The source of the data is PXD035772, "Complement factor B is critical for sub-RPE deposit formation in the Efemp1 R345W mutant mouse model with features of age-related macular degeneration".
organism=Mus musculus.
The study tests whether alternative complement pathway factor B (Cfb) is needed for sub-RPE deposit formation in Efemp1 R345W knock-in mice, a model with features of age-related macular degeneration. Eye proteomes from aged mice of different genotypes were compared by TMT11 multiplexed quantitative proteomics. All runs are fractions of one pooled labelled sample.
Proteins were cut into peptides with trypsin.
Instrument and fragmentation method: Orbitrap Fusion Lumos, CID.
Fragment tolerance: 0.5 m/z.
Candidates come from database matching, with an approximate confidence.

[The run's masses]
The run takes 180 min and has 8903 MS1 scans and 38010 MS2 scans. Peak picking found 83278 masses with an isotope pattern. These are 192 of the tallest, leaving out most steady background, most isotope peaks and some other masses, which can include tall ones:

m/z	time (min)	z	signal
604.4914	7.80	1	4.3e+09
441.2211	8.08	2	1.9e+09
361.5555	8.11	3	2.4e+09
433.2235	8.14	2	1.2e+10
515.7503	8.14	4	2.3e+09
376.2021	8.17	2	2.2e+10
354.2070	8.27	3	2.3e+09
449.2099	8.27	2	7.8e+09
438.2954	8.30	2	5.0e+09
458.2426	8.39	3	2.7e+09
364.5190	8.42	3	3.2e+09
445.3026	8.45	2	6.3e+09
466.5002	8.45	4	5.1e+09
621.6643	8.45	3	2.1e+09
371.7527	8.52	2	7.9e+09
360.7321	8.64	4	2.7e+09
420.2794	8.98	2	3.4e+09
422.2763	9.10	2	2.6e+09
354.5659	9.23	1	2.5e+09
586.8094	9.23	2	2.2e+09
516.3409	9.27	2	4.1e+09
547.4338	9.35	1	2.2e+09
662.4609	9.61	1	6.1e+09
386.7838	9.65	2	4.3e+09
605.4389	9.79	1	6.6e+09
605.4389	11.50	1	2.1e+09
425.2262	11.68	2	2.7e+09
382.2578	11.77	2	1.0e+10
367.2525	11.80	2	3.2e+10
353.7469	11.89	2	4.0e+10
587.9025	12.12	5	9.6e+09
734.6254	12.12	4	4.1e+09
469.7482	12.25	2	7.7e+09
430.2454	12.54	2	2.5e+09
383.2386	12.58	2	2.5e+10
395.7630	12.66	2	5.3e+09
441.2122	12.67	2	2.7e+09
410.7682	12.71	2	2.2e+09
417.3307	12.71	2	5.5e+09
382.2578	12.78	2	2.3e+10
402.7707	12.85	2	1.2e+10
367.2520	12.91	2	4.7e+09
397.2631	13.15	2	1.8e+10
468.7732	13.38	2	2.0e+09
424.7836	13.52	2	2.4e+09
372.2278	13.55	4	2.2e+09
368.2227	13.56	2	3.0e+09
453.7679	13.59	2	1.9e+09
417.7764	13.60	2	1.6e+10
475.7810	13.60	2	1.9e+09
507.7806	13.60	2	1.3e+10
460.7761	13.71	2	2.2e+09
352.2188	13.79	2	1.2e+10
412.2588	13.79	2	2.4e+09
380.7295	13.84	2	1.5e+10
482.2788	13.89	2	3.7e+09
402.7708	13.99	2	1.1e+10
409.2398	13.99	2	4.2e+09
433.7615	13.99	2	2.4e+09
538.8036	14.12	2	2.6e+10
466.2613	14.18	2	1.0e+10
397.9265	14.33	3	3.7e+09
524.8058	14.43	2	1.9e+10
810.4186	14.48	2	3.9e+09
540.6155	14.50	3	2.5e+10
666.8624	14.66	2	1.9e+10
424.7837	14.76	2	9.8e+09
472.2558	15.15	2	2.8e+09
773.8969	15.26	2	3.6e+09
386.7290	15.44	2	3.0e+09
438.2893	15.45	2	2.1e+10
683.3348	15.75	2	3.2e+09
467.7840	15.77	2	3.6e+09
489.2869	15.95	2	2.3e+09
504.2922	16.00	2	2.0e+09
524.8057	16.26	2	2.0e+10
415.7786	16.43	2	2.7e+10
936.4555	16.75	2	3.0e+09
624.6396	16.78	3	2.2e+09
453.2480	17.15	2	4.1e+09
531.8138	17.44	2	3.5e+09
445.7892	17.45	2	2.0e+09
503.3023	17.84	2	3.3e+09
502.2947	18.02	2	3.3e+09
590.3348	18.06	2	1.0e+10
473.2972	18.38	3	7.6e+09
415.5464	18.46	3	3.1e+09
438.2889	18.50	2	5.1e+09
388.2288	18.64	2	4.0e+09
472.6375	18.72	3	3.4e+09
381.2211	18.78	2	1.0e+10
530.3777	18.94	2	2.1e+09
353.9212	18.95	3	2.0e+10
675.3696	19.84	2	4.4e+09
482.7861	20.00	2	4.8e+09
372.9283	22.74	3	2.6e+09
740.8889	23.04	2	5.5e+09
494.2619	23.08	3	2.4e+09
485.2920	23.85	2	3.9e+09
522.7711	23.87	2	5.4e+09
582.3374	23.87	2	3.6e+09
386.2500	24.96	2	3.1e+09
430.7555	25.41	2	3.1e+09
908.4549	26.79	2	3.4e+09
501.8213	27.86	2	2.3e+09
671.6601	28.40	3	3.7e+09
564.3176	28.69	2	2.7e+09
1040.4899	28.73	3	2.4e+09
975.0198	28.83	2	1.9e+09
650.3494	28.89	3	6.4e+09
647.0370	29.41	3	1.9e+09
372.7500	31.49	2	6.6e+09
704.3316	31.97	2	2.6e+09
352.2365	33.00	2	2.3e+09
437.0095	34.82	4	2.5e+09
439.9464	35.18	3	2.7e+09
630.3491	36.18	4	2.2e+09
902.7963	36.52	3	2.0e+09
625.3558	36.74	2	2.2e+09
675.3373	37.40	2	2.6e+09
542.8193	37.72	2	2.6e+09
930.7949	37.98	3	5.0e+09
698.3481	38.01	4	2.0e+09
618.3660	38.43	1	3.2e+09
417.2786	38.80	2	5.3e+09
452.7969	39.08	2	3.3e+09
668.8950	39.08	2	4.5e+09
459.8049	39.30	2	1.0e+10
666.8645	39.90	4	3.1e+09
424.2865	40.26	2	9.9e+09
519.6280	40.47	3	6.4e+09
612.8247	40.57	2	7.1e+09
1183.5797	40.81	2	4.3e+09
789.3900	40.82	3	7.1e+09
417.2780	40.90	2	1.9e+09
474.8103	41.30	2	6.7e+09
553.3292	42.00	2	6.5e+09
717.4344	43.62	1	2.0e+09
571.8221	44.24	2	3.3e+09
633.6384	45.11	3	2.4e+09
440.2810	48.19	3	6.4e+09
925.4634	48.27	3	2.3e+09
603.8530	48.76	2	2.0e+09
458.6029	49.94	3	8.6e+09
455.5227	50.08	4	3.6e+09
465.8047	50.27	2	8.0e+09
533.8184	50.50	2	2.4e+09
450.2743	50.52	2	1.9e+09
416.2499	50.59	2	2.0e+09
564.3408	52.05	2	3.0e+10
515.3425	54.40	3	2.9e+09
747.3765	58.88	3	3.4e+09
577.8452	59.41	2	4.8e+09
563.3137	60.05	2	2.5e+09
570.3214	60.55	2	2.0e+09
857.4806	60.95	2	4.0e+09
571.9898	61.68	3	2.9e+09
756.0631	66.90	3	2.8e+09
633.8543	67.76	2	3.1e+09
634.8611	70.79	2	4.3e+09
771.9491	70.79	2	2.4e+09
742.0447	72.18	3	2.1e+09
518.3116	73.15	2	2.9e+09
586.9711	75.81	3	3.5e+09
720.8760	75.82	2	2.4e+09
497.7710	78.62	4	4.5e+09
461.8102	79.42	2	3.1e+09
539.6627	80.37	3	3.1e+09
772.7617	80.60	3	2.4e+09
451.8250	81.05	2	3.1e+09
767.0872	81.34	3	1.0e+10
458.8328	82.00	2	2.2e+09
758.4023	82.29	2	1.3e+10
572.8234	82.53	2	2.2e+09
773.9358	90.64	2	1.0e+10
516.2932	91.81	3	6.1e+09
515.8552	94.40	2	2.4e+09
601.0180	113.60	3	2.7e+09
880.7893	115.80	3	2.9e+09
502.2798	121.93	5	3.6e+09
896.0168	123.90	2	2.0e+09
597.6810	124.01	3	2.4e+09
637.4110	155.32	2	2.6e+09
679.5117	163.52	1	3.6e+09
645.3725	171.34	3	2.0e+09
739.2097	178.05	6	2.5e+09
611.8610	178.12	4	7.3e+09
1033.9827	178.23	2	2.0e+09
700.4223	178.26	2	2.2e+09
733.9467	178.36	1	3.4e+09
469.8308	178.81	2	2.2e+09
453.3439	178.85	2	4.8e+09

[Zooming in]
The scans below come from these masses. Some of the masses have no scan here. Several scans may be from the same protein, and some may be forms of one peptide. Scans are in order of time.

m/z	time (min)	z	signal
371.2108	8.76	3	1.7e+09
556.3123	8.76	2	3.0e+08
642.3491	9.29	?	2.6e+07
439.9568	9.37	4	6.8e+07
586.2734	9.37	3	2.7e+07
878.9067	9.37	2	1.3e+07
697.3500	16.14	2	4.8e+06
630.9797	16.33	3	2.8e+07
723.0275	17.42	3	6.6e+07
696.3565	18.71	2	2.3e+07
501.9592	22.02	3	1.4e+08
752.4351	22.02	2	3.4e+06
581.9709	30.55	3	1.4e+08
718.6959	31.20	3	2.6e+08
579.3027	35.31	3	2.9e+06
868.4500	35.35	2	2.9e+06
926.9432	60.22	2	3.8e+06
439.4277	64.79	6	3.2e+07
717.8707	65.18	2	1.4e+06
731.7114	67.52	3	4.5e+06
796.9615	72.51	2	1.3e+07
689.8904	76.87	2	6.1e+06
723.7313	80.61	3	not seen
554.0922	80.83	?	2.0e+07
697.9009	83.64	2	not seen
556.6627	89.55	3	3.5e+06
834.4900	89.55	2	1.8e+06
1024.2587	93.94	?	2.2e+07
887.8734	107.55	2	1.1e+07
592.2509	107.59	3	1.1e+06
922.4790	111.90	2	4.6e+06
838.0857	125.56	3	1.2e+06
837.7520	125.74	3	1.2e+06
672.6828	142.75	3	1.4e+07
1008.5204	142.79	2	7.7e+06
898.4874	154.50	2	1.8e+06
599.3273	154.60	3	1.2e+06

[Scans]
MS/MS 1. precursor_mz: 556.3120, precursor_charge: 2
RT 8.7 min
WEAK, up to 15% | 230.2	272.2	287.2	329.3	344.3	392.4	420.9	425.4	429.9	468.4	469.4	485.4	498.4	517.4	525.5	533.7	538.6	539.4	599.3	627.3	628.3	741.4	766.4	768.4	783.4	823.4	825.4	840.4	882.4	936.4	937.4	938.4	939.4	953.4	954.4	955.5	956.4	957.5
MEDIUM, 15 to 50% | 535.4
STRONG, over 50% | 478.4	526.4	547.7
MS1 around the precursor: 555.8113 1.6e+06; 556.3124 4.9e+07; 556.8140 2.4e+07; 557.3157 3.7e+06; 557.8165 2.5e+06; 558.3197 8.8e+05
Interpretation: [TMT6plex]-GGPGERGPR (confident)
Source protein: Collagen alpha-1(VI) chain (Col6a1, Q04857)
Annotated peaks: y3+ (329.3), b2+ (344.3), b6++ (392.4), y4-NH3+ (468.4), b8++ (469.4), y4+ (485.4), parent-H2O++ (547.7), a5+ (599.3), b5+ (627.3), b5+ iso1 (628.3), b6+ (783.4), b8+ (937.4), b8+ iso1 (938.4)

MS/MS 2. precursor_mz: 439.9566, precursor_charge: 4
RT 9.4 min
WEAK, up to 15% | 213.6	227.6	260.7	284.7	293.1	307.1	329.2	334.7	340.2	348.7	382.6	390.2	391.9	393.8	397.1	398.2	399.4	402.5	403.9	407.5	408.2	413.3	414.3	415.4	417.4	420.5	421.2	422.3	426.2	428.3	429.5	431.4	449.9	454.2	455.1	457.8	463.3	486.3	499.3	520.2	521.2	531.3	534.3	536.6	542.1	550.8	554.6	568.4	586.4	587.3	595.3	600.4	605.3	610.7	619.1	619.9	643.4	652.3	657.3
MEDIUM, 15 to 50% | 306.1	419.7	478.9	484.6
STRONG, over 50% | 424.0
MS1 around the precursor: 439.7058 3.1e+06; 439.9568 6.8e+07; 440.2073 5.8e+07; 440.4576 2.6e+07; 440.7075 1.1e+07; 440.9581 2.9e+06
Interpretation: [TMT6plex]-SHNQM[Oxidation]QEHVDMR (confident)
Source protein: Collagen alpha-1(VI) chain (Col6a1, Q04857)
Annotated peaks: y2+ (306.1), b8+++ or b5-H2O++ (413.3), y3+ (421.2), a2+ (426.2), b2+ (454.2), b2+ iso1 (455.1), y7++ (457.8), b10+++ (484.6), y4+ (520.2), y4+ iso1 (521.2), y8++ (531.3), b3+ (568.4), y9++ (595.3), y10++ (652.3)

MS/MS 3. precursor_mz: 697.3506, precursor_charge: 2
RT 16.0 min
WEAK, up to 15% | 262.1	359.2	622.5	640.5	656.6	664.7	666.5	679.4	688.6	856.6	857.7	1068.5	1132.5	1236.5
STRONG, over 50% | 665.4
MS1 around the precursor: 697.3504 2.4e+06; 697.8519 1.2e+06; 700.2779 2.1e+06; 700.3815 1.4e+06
Interpretation: [TMT6plex]-EIQQQM[Oxidation]ESR (fairly confident)
Source protein: Kinesin-like protein KIF3B (Kif3b, Q61771)
Annotated peaks: y2+ (262.1), b1+ (359.2), b5+ (856.6), b7+ (1132.5)

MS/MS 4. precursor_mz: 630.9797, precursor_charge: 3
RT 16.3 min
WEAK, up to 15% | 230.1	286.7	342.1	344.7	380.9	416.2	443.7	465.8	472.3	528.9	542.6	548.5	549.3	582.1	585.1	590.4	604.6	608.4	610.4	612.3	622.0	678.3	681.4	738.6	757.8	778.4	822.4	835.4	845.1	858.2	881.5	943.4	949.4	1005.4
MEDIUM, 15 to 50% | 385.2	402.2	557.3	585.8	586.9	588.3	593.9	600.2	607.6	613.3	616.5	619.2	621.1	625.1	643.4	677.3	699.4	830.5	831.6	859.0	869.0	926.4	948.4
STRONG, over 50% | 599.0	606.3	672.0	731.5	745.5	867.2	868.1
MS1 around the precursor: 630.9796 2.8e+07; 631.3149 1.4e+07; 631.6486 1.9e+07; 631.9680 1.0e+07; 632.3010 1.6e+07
Interpretation: [TMT6plex]-GERGSP[Oxidation]GGP[Oxidation]GTAGFP[Oxidation]GGR (leaning)
Source protein: Collagen alpha-1(III) chain (Col3a1, P08121), if the peptide is right
Annotated peaks: b3++ (286.7), y4-NH3+ (385.2), y4+ (402.2), b2+ (416.2), b7++ (443.7), y10-H2O++ (465.8), b8++ (472.3), b9++ (528.9), b10-H2O++ (548.5), y5+ (549.3), b10++ (557.3), y13++ or y6-H2O+ (588.3), b11-H2O++ (599.0), y6+ (606.3), b11++ (607.6), b4-NH3+ (612.3), parent-H2O+++ (625.1), b12++ (643.4), b13++ (672.0), y7+ (677.3), y7+ iso1 (678.3), b5-NH3+ (699.4), y16++ (738.6), b14++ (745.5), y8+ (778.4), b16++ (830.5), y9+ (835.4), b17++ (859.0), b8-NH3+ (926.4), b8+ (943.4), y10+ (948.4), y10+ iso1 (949.4), y11+ (1005.4)

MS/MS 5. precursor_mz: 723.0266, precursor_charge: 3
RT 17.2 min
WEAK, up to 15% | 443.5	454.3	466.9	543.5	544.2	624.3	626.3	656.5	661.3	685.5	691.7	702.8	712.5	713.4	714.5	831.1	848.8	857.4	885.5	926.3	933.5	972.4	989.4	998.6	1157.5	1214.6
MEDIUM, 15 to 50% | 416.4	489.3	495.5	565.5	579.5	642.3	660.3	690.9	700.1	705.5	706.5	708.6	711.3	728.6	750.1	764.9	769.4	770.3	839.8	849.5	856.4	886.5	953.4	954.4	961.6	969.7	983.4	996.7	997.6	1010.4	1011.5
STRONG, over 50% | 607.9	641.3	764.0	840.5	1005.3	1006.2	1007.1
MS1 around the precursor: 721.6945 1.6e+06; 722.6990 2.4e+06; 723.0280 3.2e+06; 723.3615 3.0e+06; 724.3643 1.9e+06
Interpretation: [TMT6plex]-SGDRGETGPAGPSGAP[Oxidation]GPAGAR (leaning)
Source protein: Collagen alpha-1(III) chain (Col3a1, P08121), if the peptide is right
Annotated peaks: b6++ (416.4), y5-NH3+ (454.3), b7++ (466.9), b3+ (489.3), b10++ (579.5), b11++ (607.9), y7-NH3+ (624.3), y7+ (641.3), y7+ iso1 (642.3), b12++ (656.5), b13-H2O++ (690.9), b13++ (700.1), b14++ (728.6), b15++ (764.0), y9+ (769.4), y9+ iso1 (770.3), y19++ or b17-H2O++ (839.8), y10+ (856.4), y10+ iso1 (857.4), y21++ (926.3), y11+ (953.4), y11+ iso1 (954.4), b20++ (961.6), b8-NH3+ (972.4), y12+ (1010.4), b10+ (1157.5), b11+ (1214.6)

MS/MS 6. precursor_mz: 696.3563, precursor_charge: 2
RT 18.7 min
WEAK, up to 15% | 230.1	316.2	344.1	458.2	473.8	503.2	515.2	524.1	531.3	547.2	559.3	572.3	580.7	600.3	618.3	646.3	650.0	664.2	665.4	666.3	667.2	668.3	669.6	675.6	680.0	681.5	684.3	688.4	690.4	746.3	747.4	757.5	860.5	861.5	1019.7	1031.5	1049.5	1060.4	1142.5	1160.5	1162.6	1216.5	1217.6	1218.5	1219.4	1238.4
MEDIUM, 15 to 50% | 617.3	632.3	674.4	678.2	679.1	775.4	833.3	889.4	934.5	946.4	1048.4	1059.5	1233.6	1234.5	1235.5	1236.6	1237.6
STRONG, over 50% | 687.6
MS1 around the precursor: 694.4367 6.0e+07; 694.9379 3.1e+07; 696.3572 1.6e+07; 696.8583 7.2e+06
Interpretation: [TMT6plex]-NNTSENGLTGR (confident)
Source protein: General transcription factor 3C polypeptide 1 (Gtf3c1, Q8K284)
Annotated peaks: a1+ or y3-NH3+ (316.2), b1+ (344.1), b2+ (458.2), y5+ (503.2), a3+ (531.3), b3+ (559.3), y6-NH3+ (600.3), y6+ (617.3), y6+ iso1 (618.3), b4+ (646.3), parent-H2O++ (687.6), y7+ (746.3), a5+ (747.4), b5-H2O+ (757.5), b5+ (775.4), y8+ (833.3), b6+ (889.4), y9+ (934.5), b7+ (946.4), y10-NH3+ or a8+ (1031.5), y10+ (1048.4), y10+ iso1 (1049.5), b8+ (1059.5), b8+ iso1 (1060.4), b9-H2O+ (1142.5), b9+ (1160.5), b10+ (1217.6), b10+ iso1 (1218.5)

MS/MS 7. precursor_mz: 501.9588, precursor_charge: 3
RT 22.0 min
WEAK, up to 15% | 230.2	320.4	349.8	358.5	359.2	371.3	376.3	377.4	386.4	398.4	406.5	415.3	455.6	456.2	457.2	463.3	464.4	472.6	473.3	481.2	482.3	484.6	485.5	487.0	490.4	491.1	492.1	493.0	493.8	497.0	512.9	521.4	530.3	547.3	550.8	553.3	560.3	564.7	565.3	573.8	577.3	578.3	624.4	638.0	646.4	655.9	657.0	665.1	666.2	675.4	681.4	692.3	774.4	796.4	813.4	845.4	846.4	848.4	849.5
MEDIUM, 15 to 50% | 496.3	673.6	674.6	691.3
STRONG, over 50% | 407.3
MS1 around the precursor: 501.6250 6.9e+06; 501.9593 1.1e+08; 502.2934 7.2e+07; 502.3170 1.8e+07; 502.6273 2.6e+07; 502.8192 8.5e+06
Interpretation: [TMT6plex]-RLAAGDNNSK[TMT6plex] (confident)
Source protein: Ras GTPase-activating-like protein IQGAP1 (Iqgap1, Q9JKF1)
Annotated peaks: a1+ or y1-H2O+ (358.5), y1+ (376.3), y1+ iso1 (377.4), b6++ (407.3), y2+ (463.3), b2-NH3+ (482.3), parent-H2O+++ (496.3), b8++ (521.4), b3-NH3+ (553.3), y3+ (577.3), y3+ iso1 (578.3), b4-NH3+ (624.4), y4+ (691.3), y4+ iso1 (692.3), b6+ (813.4)

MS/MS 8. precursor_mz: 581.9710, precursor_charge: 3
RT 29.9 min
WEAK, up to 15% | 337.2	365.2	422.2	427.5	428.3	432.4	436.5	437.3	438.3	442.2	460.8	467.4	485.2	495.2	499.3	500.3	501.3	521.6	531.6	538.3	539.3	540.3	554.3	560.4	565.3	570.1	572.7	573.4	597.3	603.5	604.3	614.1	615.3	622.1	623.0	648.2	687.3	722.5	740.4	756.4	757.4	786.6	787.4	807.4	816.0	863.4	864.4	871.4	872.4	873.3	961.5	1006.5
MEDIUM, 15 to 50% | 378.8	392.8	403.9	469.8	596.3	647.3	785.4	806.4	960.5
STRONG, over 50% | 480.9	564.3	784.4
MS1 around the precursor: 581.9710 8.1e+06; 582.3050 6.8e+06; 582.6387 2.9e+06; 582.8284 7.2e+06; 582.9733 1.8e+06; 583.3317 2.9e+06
Interpretation: [TMT6plex]-DGTSGHPGPIGPP[Oxidation]GPR (leaning)
Source protein: Collagen alpha-1(III) chain (Col3a1, P08121), if the peptide is right
Annotated peaks: b6++ (392.8), y8++ (403.9), y4+ (442.2), b8++ (469.8), y10++ (480.9), b3-H2O+ (485.2), y5+ (539.3), y5+ iso1 (540.3), y6+ (596.3), y6+ iso1 (597.3), b5+ (647.3), b5+ iso1 (648.2), a6+ (756.4), b6+ (784.4), y8+ (806.4), y8+ iso1 (807.4), y9+ or b7-H2O+ (863.4), y10+ (960.5), y10+ iso1 (961.5)

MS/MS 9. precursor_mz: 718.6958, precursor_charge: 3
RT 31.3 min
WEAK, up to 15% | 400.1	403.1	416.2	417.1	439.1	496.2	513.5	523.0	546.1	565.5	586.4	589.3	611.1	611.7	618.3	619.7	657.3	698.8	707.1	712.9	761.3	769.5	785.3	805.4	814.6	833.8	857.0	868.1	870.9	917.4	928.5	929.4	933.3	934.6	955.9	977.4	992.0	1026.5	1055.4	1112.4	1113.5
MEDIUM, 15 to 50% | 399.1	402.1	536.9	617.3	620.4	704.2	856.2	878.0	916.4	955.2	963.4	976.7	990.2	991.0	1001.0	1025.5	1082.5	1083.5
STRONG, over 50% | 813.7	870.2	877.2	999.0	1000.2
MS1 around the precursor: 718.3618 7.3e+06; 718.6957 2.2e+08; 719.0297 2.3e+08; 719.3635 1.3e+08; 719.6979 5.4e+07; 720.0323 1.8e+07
Interpretation: [TMT6plex]-GDSGAP[Oxidation]GERGPP[Oxidation]GTAGIP[Oxidation]GAR (leaning)
Source protein: Collagen alpha-1(III) chain (Col3a1, P08121), if the peptide is right
Annotated peaks: y4-NH3+ (399.1), y4-NH3+ iso1 (400.1), b2+ (402.1), b2+ iso1 (403.1), y4+ (416.2), y4+ iso1 (417.1), y11++ or y16+++ (513.5), b9++ or y17+++ (536.9), b4+ (546.1), b10++ (565.5), y6+ (586.4), a5+ (589.3), b5+ (617.3), b5+ iso1 (618.3), y13++ (619.7), y7+ (657.3), b13++ (698.8), y16++ (769.5), b16++ (813.7), y18++ (833.8), y19-H2O++ (868.1), b17++ (870.2), y19++ (877.2), b8+ (916.4), b8+ iso1 (917.4), y10+ (928.5), y10+ iso1 (929.4), y20++ (934.6), b19++ (955.2), y11+ (1025.5), y11+ iso1 (1026.5), b9-NH3+ (1055.4), y12+ (1082.5), y12+ iso1 (1083.5)

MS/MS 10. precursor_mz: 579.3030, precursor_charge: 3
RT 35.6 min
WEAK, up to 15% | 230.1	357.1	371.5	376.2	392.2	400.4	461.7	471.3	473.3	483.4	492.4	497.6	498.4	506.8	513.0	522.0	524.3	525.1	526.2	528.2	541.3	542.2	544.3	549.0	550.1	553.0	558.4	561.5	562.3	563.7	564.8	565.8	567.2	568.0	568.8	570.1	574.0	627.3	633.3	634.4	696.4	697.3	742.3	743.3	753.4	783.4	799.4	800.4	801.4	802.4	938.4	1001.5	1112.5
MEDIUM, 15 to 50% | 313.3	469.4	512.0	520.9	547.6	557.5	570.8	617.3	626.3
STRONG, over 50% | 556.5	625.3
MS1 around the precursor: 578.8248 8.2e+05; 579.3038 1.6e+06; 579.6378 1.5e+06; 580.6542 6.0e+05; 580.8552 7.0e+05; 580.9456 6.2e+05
Interpretation: [TMT6plex]-GETGPAGPSGAPGPAGAR (fairly confident)
Source protein: Collagen alpha-1(III) chain (Col3a1, P08121)
Annotated peaks: y7++ (313.3), y4-NH3+ (357.1), b7++ (400.4), y11++ (469.4), y5+ (471.3), b9++ (492.4), b10-H2O++ (512.0), b10++ (520.9), y6+ (528.2), b11-H2O++ (547.6), b11++ (556.5), y7+ (625.3), b13++ (633.3), y8+ (696.4), b6+ (742.3), y9+ (753.4), b7+ (799.4)

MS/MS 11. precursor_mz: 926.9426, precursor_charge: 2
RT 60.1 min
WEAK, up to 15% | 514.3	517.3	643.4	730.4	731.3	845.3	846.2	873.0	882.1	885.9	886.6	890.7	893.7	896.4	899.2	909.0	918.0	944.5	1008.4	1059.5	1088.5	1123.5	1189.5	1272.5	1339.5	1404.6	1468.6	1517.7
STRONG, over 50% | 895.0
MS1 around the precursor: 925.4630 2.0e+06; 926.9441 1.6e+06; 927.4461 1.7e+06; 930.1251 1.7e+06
Interpretation: [TMT6plex]-TSVM[Oxidation]TQDDSEELPR (fairly confident)
Source protein: Nuclear pore complex protein Nup107 (Nup107, Q8BH74)
Annotated peaks: y4+ (514.3), b3+ (517.3), y6+ (730.4), y6+ iso1 (731.3), y7+ (845.3), y7+ iso1 (846.2), b7+ (1008.4), b8+ (1123.5), b10+ (1339.5), b11+ (1468.6)

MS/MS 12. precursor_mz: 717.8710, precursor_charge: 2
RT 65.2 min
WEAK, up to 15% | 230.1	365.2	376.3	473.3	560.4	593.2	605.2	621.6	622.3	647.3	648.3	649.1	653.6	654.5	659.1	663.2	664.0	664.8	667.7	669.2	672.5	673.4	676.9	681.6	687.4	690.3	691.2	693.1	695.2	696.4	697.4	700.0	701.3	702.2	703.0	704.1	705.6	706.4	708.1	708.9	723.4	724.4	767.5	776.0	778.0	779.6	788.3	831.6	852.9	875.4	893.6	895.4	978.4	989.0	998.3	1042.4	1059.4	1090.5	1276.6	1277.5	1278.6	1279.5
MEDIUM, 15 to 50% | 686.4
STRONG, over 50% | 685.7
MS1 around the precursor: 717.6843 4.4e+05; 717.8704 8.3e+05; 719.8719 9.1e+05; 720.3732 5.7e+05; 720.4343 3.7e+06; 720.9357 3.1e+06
Interpretation: [TMT6plex]-YM[Oxidation]GDYPSK[TMT6plex] (fairly confident)
Source protein: Unconventional myosin-VIIa (Myo7a, P97479)
Annotated peaks: a1+ (365.2), y1+ (376.3), y3+ (560.4), parent-H2O++ (708.9), y4+ (723.4), y4+ iso1 (724.4), b5+ (875.4)

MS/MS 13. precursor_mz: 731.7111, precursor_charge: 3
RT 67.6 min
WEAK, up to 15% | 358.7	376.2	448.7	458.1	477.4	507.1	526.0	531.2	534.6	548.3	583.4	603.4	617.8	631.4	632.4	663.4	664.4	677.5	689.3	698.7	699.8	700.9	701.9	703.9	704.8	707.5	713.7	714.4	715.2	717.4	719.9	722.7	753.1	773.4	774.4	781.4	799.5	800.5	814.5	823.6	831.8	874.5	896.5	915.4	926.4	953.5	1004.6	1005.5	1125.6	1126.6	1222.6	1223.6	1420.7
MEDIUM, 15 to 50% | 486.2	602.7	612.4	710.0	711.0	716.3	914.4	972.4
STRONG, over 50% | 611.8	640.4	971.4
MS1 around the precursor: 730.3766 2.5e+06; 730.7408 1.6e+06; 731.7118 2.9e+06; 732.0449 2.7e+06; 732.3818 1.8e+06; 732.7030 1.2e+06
Interpretation: [TMT6plex]-N[Deamidated]GETGPQGPPGPTGPAGDK[TMT6plex] (fairly confident)
Source protein: Collagen alpha-1(III) chain (Col3a1, P08121)
Annotated peaks: y5++ (358.7), y1+ (376.2), y8++ or b8++ (486.2), b9++ (534.6), y3+ (548.3), b10++ (583.4), b11-H2O++ or y11-H2O++ (602.7), y11++ or b11++ (611.8), y12-H2O++ (631.4), y12++ (640.4), b5+ (689.3), b13-H2O++ (701.9), y13++ (704.8), y5+ (716.3), y5+ iso1 (717.4), y14++ (753.1), y6+ (773.4), y6+ iso1 (774.4), y15++ (781.4), b16-H2O++ (814.5), y7+ (874.5), b7+ (914.4), b7+ iso1 (915.4), b8-H2O+ or y8-H2O+ (953.5), b8+ or y8+ (971.4), y10+ (1125.6), y10+ iso1 (1126.6), y11+ or b11+ (1222.6), b13+ (1420.7)

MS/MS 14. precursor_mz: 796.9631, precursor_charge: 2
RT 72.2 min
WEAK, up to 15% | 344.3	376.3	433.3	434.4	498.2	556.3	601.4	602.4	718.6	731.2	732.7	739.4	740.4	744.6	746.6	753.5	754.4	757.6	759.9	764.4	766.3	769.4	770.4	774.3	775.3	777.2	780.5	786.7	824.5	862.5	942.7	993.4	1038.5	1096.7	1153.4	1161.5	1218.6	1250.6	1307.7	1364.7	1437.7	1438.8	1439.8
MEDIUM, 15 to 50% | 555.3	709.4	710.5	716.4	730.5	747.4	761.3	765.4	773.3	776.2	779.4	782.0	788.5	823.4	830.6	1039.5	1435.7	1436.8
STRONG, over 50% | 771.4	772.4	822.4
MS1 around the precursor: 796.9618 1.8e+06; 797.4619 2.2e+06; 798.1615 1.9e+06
Interpretation: [TMT6plex]-GGPGGPGLP[Oxidation]GPAGK[TMT6plex] (leaning)
Source protein: Collagen alpha-1(III) chain (Col3a1, P08121), if the peptide is right
Annotated peaks: b2+ (344.3), y1+ (376.3), y2+ (433.3), b4+ (498.2), b5+ (555.3), y4+ (601.4), b7+ (709.4), b7+ iso1 (710.5), y6-H2O+ (753.5), y6+ (771.4), b8+ (822.4), y9+ (1038.5)

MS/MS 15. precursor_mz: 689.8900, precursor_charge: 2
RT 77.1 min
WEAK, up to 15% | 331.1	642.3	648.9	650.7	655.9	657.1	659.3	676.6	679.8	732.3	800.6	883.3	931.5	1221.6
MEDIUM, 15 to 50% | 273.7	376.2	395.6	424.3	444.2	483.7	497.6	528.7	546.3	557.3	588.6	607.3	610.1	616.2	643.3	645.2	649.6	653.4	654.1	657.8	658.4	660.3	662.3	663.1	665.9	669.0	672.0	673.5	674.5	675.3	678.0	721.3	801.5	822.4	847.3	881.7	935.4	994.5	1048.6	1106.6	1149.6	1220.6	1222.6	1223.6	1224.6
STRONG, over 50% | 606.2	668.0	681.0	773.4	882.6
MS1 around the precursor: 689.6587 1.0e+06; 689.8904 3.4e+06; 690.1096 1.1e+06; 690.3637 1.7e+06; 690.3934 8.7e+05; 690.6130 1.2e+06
Interpretation: [TMT6plex]-TLLTDSATTAR (confident)
Source protein: Unconventional myosin-VIIa (Myo7a, P97479)
Annotated peaks: b1+ (331.1), b2+ (444.2), b3+ (557.3), y6+ (606.2), y6+ iso1 (607.3), b4+ (658.4), b4+ iso1 (659.3), parent-H2O++ (681.0), y7+ (721.3), b5+ (773.4), y8+ (822.4), b7+ (931.5), y9+ (935.4), y10+ (1048.6)

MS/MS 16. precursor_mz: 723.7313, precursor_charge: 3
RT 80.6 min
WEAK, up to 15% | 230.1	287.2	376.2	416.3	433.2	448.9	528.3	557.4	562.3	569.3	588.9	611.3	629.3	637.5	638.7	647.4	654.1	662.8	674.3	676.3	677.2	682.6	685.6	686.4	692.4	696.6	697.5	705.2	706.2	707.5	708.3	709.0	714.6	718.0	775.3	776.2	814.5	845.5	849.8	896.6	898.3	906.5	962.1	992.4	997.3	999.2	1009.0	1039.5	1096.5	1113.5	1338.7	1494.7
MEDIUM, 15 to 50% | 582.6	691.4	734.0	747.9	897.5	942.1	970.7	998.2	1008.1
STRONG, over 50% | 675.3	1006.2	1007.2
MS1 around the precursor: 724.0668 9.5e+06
Interpretation: [TMT6plex]-GPSGFRGPAGPNGIP[Oxidation]GEK[TMT6plex] (leaning)
Source protein: Collagen alpha-1(III) chain (Col3a1, P08121), if the peptide is right
Annotated peaks: b1+ (287.2), y1+ (376.2), b6++ (416.3), b4+ (528.3), y3+ (562.3), b12++ (662.8), y4+ or b5+ (675.3), b13++ (691.4), parent-H2O+++ (718.0), y13++ or b14++ (747.9), y6+ (845.5), y15++ (849.8), b17++ (897.5), y17++ (942.1), y12+ (1338.7), y13+ or b14+ (1494.7)

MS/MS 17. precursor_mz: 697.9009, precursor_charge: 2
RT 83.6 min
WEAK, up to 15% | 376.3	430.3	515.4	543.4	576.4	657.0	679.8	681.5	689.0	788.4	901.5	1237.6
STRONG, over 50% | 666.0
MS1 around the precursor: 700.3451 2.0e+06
Interpretation: [TMT6plex]-AEIM[Oxidation]ESIK[TMT6plex] (fairly confident)
Source protein: Structural maintenance of chromosomes protein 1A (Smc1a, Q9CU62)
Annotated peaks: y1+ (376.3), b2+ (430.3), a3+ (515.4), b3+ (543.4), y3+ (576.4), parent-H2O++ (689.0)

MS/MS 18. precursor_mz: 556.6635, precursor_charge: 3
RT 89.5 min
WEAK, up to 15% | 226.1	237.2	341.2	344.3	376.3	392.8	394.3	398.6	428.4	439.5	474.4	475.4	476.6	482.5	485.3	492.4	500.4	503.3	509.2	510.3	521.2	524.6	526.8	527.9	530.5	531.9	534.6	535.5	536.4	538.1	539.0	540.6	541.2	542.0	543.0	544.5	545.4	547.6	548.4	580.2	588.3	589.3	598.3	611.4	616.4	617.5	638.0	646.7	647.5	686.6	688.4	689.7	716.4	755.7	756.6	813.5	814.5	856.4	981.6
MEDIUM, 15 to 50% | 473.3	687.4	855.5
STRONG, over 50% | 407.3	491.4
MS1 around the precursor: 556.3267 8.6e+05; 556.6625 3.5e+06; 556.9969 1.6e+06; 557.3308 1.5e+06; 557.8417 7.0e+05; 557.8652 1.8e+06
Interpretation: [TMT6plex]-SSVLAPAPQDPK[TMT6plex] (confident)
Source protein: ATP-binding cassette sub-family A member 7 (Abca7, Q91V24)
Annotated peaks: y2++ (237.2), y1+ (376.3), b6++ (392.8), y5++ (407.3), b7++ (428.4), y2+ (473.3), y2+ iso1 (474.4), y7++ (491.4), y8++ (526.8), b9-H2O++ (531.9), y3+ (588.3), b4+ (616.4), b4+ iso1 (617.5), b11-H2O++ (638.0), b5+ (687.4), b5+ iso1 (688.4), y5+ (813.5), y5+ iso1 (814.5), b7+ (855.5), b7+ iso1 (856.4)

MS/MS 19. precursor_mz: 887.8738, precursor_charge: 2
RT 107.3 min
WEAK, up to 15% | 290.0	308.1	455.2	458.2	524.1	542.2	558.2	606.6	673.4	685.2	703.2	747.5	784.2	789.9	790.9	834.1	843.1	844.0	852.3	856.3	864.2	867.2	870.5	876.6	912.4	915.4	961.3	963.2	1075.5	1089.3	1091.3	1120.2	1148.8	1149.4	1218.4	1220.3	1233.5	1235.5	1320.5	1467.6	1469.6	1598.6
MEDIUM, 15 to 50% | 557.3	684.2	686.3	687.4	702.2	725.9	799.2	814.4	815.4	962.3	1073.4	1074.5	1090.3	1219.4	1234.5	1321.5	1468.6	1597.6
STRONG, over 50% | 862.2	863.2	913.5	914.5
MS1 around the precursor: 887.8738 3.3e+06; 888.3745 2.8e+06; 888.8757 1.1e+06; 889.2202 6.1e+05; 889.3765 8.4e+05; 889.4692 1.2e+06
Interpretation: [TMT6plex]-NNVEQVC[Carbamidomethyl]C[Carbamidomethyl]SFEC[Carbamidomethyl] (confident)
Source protein: Collagen alpha-1(VI) chain (Col6a1, Q04857)
Annotated peaks: y2-H2O+ (290.0), y2+ (308.1), y3+ (455.2), b2+ (458.2), y4-H2O+ (524.1), y4+ (542.2), b3+ (557.3), b3+ iso1 (558.2), y5-H2O+ (684.2), b4+ (686.3), b4+ iso1 (687.4), y5+ (702.2), b5+ (814.4), y6+ (862.2), b6+ (913.5), y7+ (961.3), b7+ (1073.4), y8+ (1089.3), y9+ (1218.4), b8+ (1233.5), b9+ (1320.5), b10+ (1467.6)

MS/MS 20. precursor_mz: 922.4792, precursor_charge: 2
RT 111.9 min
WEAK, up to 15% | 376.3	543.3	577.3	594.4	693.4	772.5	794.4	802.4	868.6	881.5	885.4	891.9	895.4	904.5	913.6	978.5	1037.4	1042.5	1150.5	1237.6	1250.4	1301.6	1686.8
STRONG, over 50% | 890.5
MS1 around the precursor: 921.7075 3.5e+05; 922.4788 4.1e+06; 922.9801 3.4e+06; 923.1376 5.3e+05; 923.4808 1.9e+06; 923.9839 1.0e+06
Interpretation: [TMT6plex]-ALESGDM[Oxidation]TTVW[Dioxidation]K[TMT6plex] (tentative)
Source protein: Ras GTPase-activating-like protein IQGAP1 (Iqgap1, Q9JKF1), if the peptide is right
Annotated peaks: y1+ (376.3), b3+ (543.3), y2-NH3+ (577.3), y2+ (594.4), y3+ (693.4), y4+ (794.4), b6+ (802.4), y5+ (895.4), y6+ (1042.5)

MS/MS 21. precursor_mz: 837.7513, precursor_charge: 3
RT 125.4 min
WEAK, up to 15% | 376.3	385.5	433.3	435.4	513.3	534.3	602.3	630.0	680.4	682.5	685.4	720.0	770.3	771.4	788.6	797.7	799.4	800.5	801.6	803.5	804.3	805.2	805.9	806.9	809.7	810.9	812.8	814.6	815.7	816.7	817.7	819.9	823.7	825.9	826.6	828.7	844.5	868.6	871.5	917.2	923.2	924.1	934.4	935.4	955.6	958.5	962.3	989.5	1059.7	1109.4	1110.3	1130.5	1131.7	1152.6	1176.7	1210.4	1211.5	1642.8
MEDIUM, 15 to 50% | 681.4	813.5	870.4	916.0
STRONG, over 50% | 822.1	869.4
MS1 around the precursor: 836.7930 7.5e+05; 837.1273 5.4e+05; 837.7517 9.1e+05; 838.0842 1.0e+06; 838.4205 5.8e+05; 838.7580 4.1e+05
Interpretation: [TMT6plex]-EDQPAVPGETQGDNYFTGK[TMT6plex] (confident)
Source protein: WD repeat-containing protein 3 (Wdr3, Q8BHB4)
Annotated peaks: y1+ (376.3), y2+ (433.3), y3+ (534.3), b3+ (602.3), y9++ (630.0), y10++ (680.4), y4+ (681.4), y4+ iso1 (682.5), b5+ (770.3), b5+ iso1 (771.4), y13++ (822.1), y5+ (844.5), b6+ (869.4), b6+ iso1 (870.4), b15++ (916.0), y16++ (955.6), y6+ (958.5), b16++ (989.5), y8+ (1130.5), y8+ iso1 (1131.7), b9+ (1152.6), y13+ (1642.8)

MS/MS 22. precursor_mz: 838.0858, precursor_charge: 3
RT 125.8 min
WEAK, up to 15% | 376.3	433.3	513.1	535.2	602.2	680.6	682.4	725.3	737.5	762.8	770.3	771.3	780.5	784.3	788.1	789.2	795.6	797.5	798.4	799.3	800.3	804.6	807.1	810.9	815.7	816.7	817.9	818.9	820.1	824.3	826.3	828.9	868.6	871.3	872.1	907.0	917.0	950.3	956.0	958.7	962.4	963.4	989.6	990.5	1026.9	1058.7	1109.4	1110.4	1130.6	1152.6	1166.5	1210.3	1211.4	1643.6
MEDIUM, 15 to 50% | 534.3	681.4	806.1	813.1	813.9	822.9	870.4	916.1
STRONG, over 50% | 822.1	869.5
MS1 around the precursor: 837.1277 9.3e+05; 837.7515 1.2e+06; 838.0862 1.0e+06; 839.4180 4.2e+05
Interpretation: [TMT6plex]-EDQPAVPGETQGDNYFTGK[TMT6plex] isolated at M+1 (confident)
Source protein: WD repeat-containing protein 3 (Wdr3, Q8BHB4)
Annotated peaks: y1+ (376.3), y2+ (433.3), y3+ (534.3), y3+ iso1 (535.2), b3+ (602.2), y4+ (681.4), y4+ iso1 (682.4), b5+ (770.3), y13-H2O++ (813.1), y13++ (822.1), b6+ (869.5), b6+ iso1 (870.4), b15++ (916.1), b16++ (989.6), y8+ (1130.6), b9+ (1152.6)

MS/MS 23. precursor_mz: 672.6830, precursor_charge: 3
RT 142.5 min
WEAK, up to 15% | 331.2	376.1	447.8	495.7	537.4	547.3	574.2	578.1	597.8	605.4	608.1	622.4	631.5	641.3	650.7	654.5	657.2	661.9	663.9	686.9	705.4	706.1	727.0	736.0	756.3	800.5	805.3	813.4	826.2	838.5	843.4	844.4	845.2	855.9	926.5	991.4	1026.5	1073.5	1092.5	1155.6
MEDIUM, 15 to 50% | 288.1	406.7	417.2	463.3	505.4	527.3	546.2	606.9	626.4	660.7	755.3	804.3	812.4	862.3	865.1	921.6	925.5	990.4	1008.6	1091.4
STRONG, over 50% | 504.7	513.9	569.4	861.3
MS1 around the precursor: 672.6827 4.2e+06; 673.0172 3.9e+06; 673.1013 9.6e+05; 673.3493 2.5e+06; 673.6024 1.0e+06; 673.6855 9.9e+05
Interpretation: [TMT6plex]-TPVVEGLTEGEEEELR (confident)
Source protein: Tumor protein D54 (Tpd52l2, Q9CYZ2)
Annotated peaks: y2+ (288.1), b1+ (331.2), b6++ (406.7), y3+ (417.2), b7++ (463.3), y8++ (495.7), b8-H2O++ (504.7), b8++ (513.9), b3+ (527.3), y4+ (546.2), y4+ iso1 (547.3), b9-H2O++ (569.4), b10-H2O++ (597.8), b10++ (606.9), y11-H2O++ (622.4), b4+ (626.4), y11++ (631.5), y5-H2O+ (657.2), y12-H2O++ (686.9), b12-H2O++ (727.0), b12++ (736.0), b5+ (755.3), b5+ iso1 (756.3), b13++ (800.5), y6+ (804.3), y6+ iso1 (805.3), b6+ (812.4), b6+ iso1 (813.4), y15++ or y7-H2O+ (843.4), b14-H2O++ (855.9), y7+ (861.3), y7+ iso1 (862.3), b14++ (865.1), b15++ (921.6), b7+ (925.5), b7+ iso1 (926.5), y8+ (990.4), y8+ iso1 (991.4), b8+ (1026.5), y9-H2O+ (1073.5), y9+ (1091.4), y9+ iso1 (1092.5), b9+ (1155.6)

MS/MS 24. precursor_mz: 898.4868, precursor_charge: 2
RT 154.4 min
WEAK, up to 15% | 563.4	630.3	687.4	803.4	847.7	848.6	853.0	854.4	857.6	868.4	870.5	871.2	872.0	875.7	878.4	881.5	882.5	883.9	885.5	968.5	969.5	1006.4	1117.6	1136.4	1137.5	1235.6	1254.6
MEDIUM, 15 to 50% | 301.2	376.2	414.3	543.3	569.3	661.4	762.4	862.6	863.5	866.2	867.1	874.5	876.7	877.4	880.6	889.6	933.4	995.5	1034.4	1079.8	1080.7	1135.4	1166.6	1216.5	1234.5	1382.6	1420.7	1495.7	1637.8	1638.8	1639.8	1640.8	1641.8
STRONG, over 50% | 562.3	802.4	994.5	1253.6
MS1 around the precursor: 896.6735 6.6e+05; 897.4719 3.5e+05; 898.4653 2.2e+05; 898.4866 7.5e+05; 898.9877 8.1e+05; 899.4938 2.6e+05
Interpretation: [TMT6plex]-ALESGDMTTVWK[TMT6plex] (confident)
Source protein: Ras GTPase-activating-like protein IQGAP1 (Iqgap1, Q9JKF1)
Annotated peaks: b1+ (301.2), y1+ (376.2), b2+ (414.3), b3+ (543.3), y2+ (562.3), y2+ iso1 (563.4), b4+ (630.3), y3+ (661.4), b5+ (687.4), y4+ (762.4), b6+ (802.4), b6+ iso1 (803.4), y5+ (863.5), parent-H2O++ (889.6), b7+ (933.4), y6+ (994.5), y6+ iso1 (995.5), b8+ (1034.4), b9-H2O+ (1117.6), b9+ (1135.4), b9+ iso1 (1136.4), y8+ (1166.6), b10-H2O+ (1216.5), b10+ (1234.5), y9+ (1253.6), y9+ iso1 (1254.6), y10+ (1382.6), b11+ (1420.7), y11+ (1495.7)

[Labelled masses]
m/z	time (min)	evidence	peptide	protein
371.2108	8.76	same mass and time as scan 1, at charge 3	[TMT6plex]-GGPGERGPR	Col6a1
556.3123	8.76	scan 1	[TMT6plex]-GGPGERGPR	Col6a1
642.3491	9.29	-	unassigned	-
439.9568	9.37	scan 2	[TMT6plex]-SHNQM[Oxidation]QEHVDMR	Col6a1
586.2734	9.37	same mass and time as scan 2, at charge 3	[TMT6plex]-SHNQM[Oxidation]QEHVDMR	Col6a1
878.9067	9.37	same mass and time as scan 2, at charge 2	[TMT6plex]-SHNQM[Oxidation]QEHVDMR	Col6a1
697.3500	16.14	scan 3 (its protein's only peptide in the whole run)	[TMT6plex]-EIQQQM[Oxidation]ESR	Kif3b (rests on one peptide)
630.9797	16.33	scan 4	[TMT6plex]-GERGSP[Oxidation]GGP[Oxidation]GTAGFP[Oxidation]GGR (uncertain)	Col3a1, if the peptide is right
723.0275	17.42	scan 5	[TMT6plex]-SGDRGETGPAGPSGAP[Oxidation]GPAGAR (uncertain)	Col3a1, if the peptide is right
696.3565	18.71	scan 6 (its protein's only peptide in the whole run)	[TMT6plex]-NNTSENGLTGR	Gtf3c1 (rests on one peptide)
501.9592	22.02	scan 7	[TMT6plex]-RLAAGDNNSK[TMT6plex]	Iqgap1
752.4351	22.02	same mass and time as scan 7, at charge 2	[TMT6plex]-RLAAGDNNSK[TMT6plex]	Iqgap1
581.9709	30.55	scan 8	[TMT6plex]-DGTSGHPGPIGPP[Oxidation]GPR (uncertain)	Col3a1, if the peptide is right
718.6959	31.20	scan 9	[TMT6plex]-GDSGAP[Oxidation]GERGPP[Oxidation]GTAGIP[Oxidation]GAR (uncertain)	Col3a1, if the peptide is right
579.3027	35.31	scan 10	[TMT6plex]-GETGPAGPSGAPGPAGAR	Col3a1
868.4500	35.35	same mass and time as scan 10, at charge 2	[TMT6plex]-GETGPAGPSGAPGPAGAR	Col3a1
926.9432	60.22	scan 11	[TMT6plex]-TSVM[Oxidation]TQDDSEELPR	Nup107
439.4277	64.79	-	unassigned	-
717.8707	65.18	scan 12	[TMT6plex]-YM[Oxidation]GDYPSK[TMT6plex]	Myo7a
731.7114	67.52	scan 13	[TMT6plex]-N[Deamidated]GETGPQGPPGPTGPAGDK[TMT6plex]	Col3a1
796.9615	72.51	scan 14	[TMT6plex]-GGPGGPGLP[Oxidation]GPAGK[TMT6plex] (uncertain)	Col3a1, if the peptide is right
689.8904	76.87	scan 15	[TMT6plex]-TLLTDSATTAR	Myo7a
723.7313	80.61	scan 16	[TMT6plex]-GPSGFRGPAGPNGIP[Oxidation]GEK[TMT6plex] (uncertain)	Col3a1, if the peptide is right
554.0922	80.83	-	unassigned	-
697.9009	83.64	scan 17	[TMT6plex]-AEIM[Oxidation]ESIK[TMT6plex]	Smc1a
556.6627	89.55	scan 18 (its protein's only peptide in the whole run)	[TMT6plex]-SSVLAPAPQDPK[TMT6plex]	Abca7 (rests on one peptide)
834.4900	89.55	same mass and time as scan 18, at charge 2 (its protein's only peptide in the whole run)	[TMT6plex]-SSVLAPAPQDPK[TMT6plex]	Abca7 (rests on one peptide)
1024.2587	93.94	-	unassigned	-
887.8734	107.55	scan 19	[TMT6plex]-NNVEQVC[Carbamidomethyl]C[Carbamidomethyl]SFEC[Carbamidomethyl]	Col6a1
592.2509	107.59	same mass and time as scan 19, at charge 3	[TMT6plex]-NNVEQVC[Carbamidomethyl]C[Carbamidomethyl]SFEC[Carbamidomethyl]	Col6a1
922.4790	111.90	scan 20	[TMT6plex]-ALESGDM[Oxidation]TTVW[Dioxidation]K[TMT6plex] (only a guess)	Iqgap1, if the peptide is right
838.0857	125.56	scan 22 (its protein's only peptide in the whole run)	[TMT6plex]-EDQPAVPGETQGDNYFTGK[TMT6plex] isolated at M+1	Wdr3 (rests on one peptide)
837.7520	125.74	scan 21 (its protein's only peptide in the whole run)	[TMT6plex]-EDQPAVPGETQGDNYFTGK[TMT6plex]	Wdr3 (rests on one peptide)
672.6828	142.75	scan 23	[TMT6plex]-TPVVEGLTEGEEEELR	Tpd52l2
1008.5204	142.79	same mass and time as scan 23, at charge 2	[TMT6plex]-TPVVEGLTEGEEEELR	Tpd52l2
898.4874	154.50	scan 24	[TMT6plex]-ALESGDMTTVWK[TMT6plex]	Iqgap1
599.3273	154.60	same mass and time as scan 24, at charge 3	[TMT6plex]-ALESGDMTTVWK[TMT6plex]	Iqgap1

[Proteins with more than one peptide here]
- Scans 1, 2 and 19: 3 peptides of Collagen alpha-1(VI) chain (Col6a1, Q04857). These scans cover residues 240-251, 424-432 and 665-676 of its 1025 residues.
- Scans 7 and 24: 2 peptides of Ras GTPase-activating-like protein IQGAP1 (Iqgap1, Q9JKF1). These scans cover residues 466-477 and 675-684 of its 1657 residues. Scan 20 may belong here too.
- Scans 10 and 13: 2 peptides of Collagen alpha-1(III) chain (Col3a1, P08121). These scans cover residues 610-628 and 1064-1081 of its 1464 residues. Scans 4, 5, 8, 9, 14 and 16 may belong here too.
- Scans 12 and 15: 2 peptides of Unconventional myosin-VIIa (Myo7a, P97479). These scans cover residues 1271-1281 and 1780-1787 of its 2215 residues.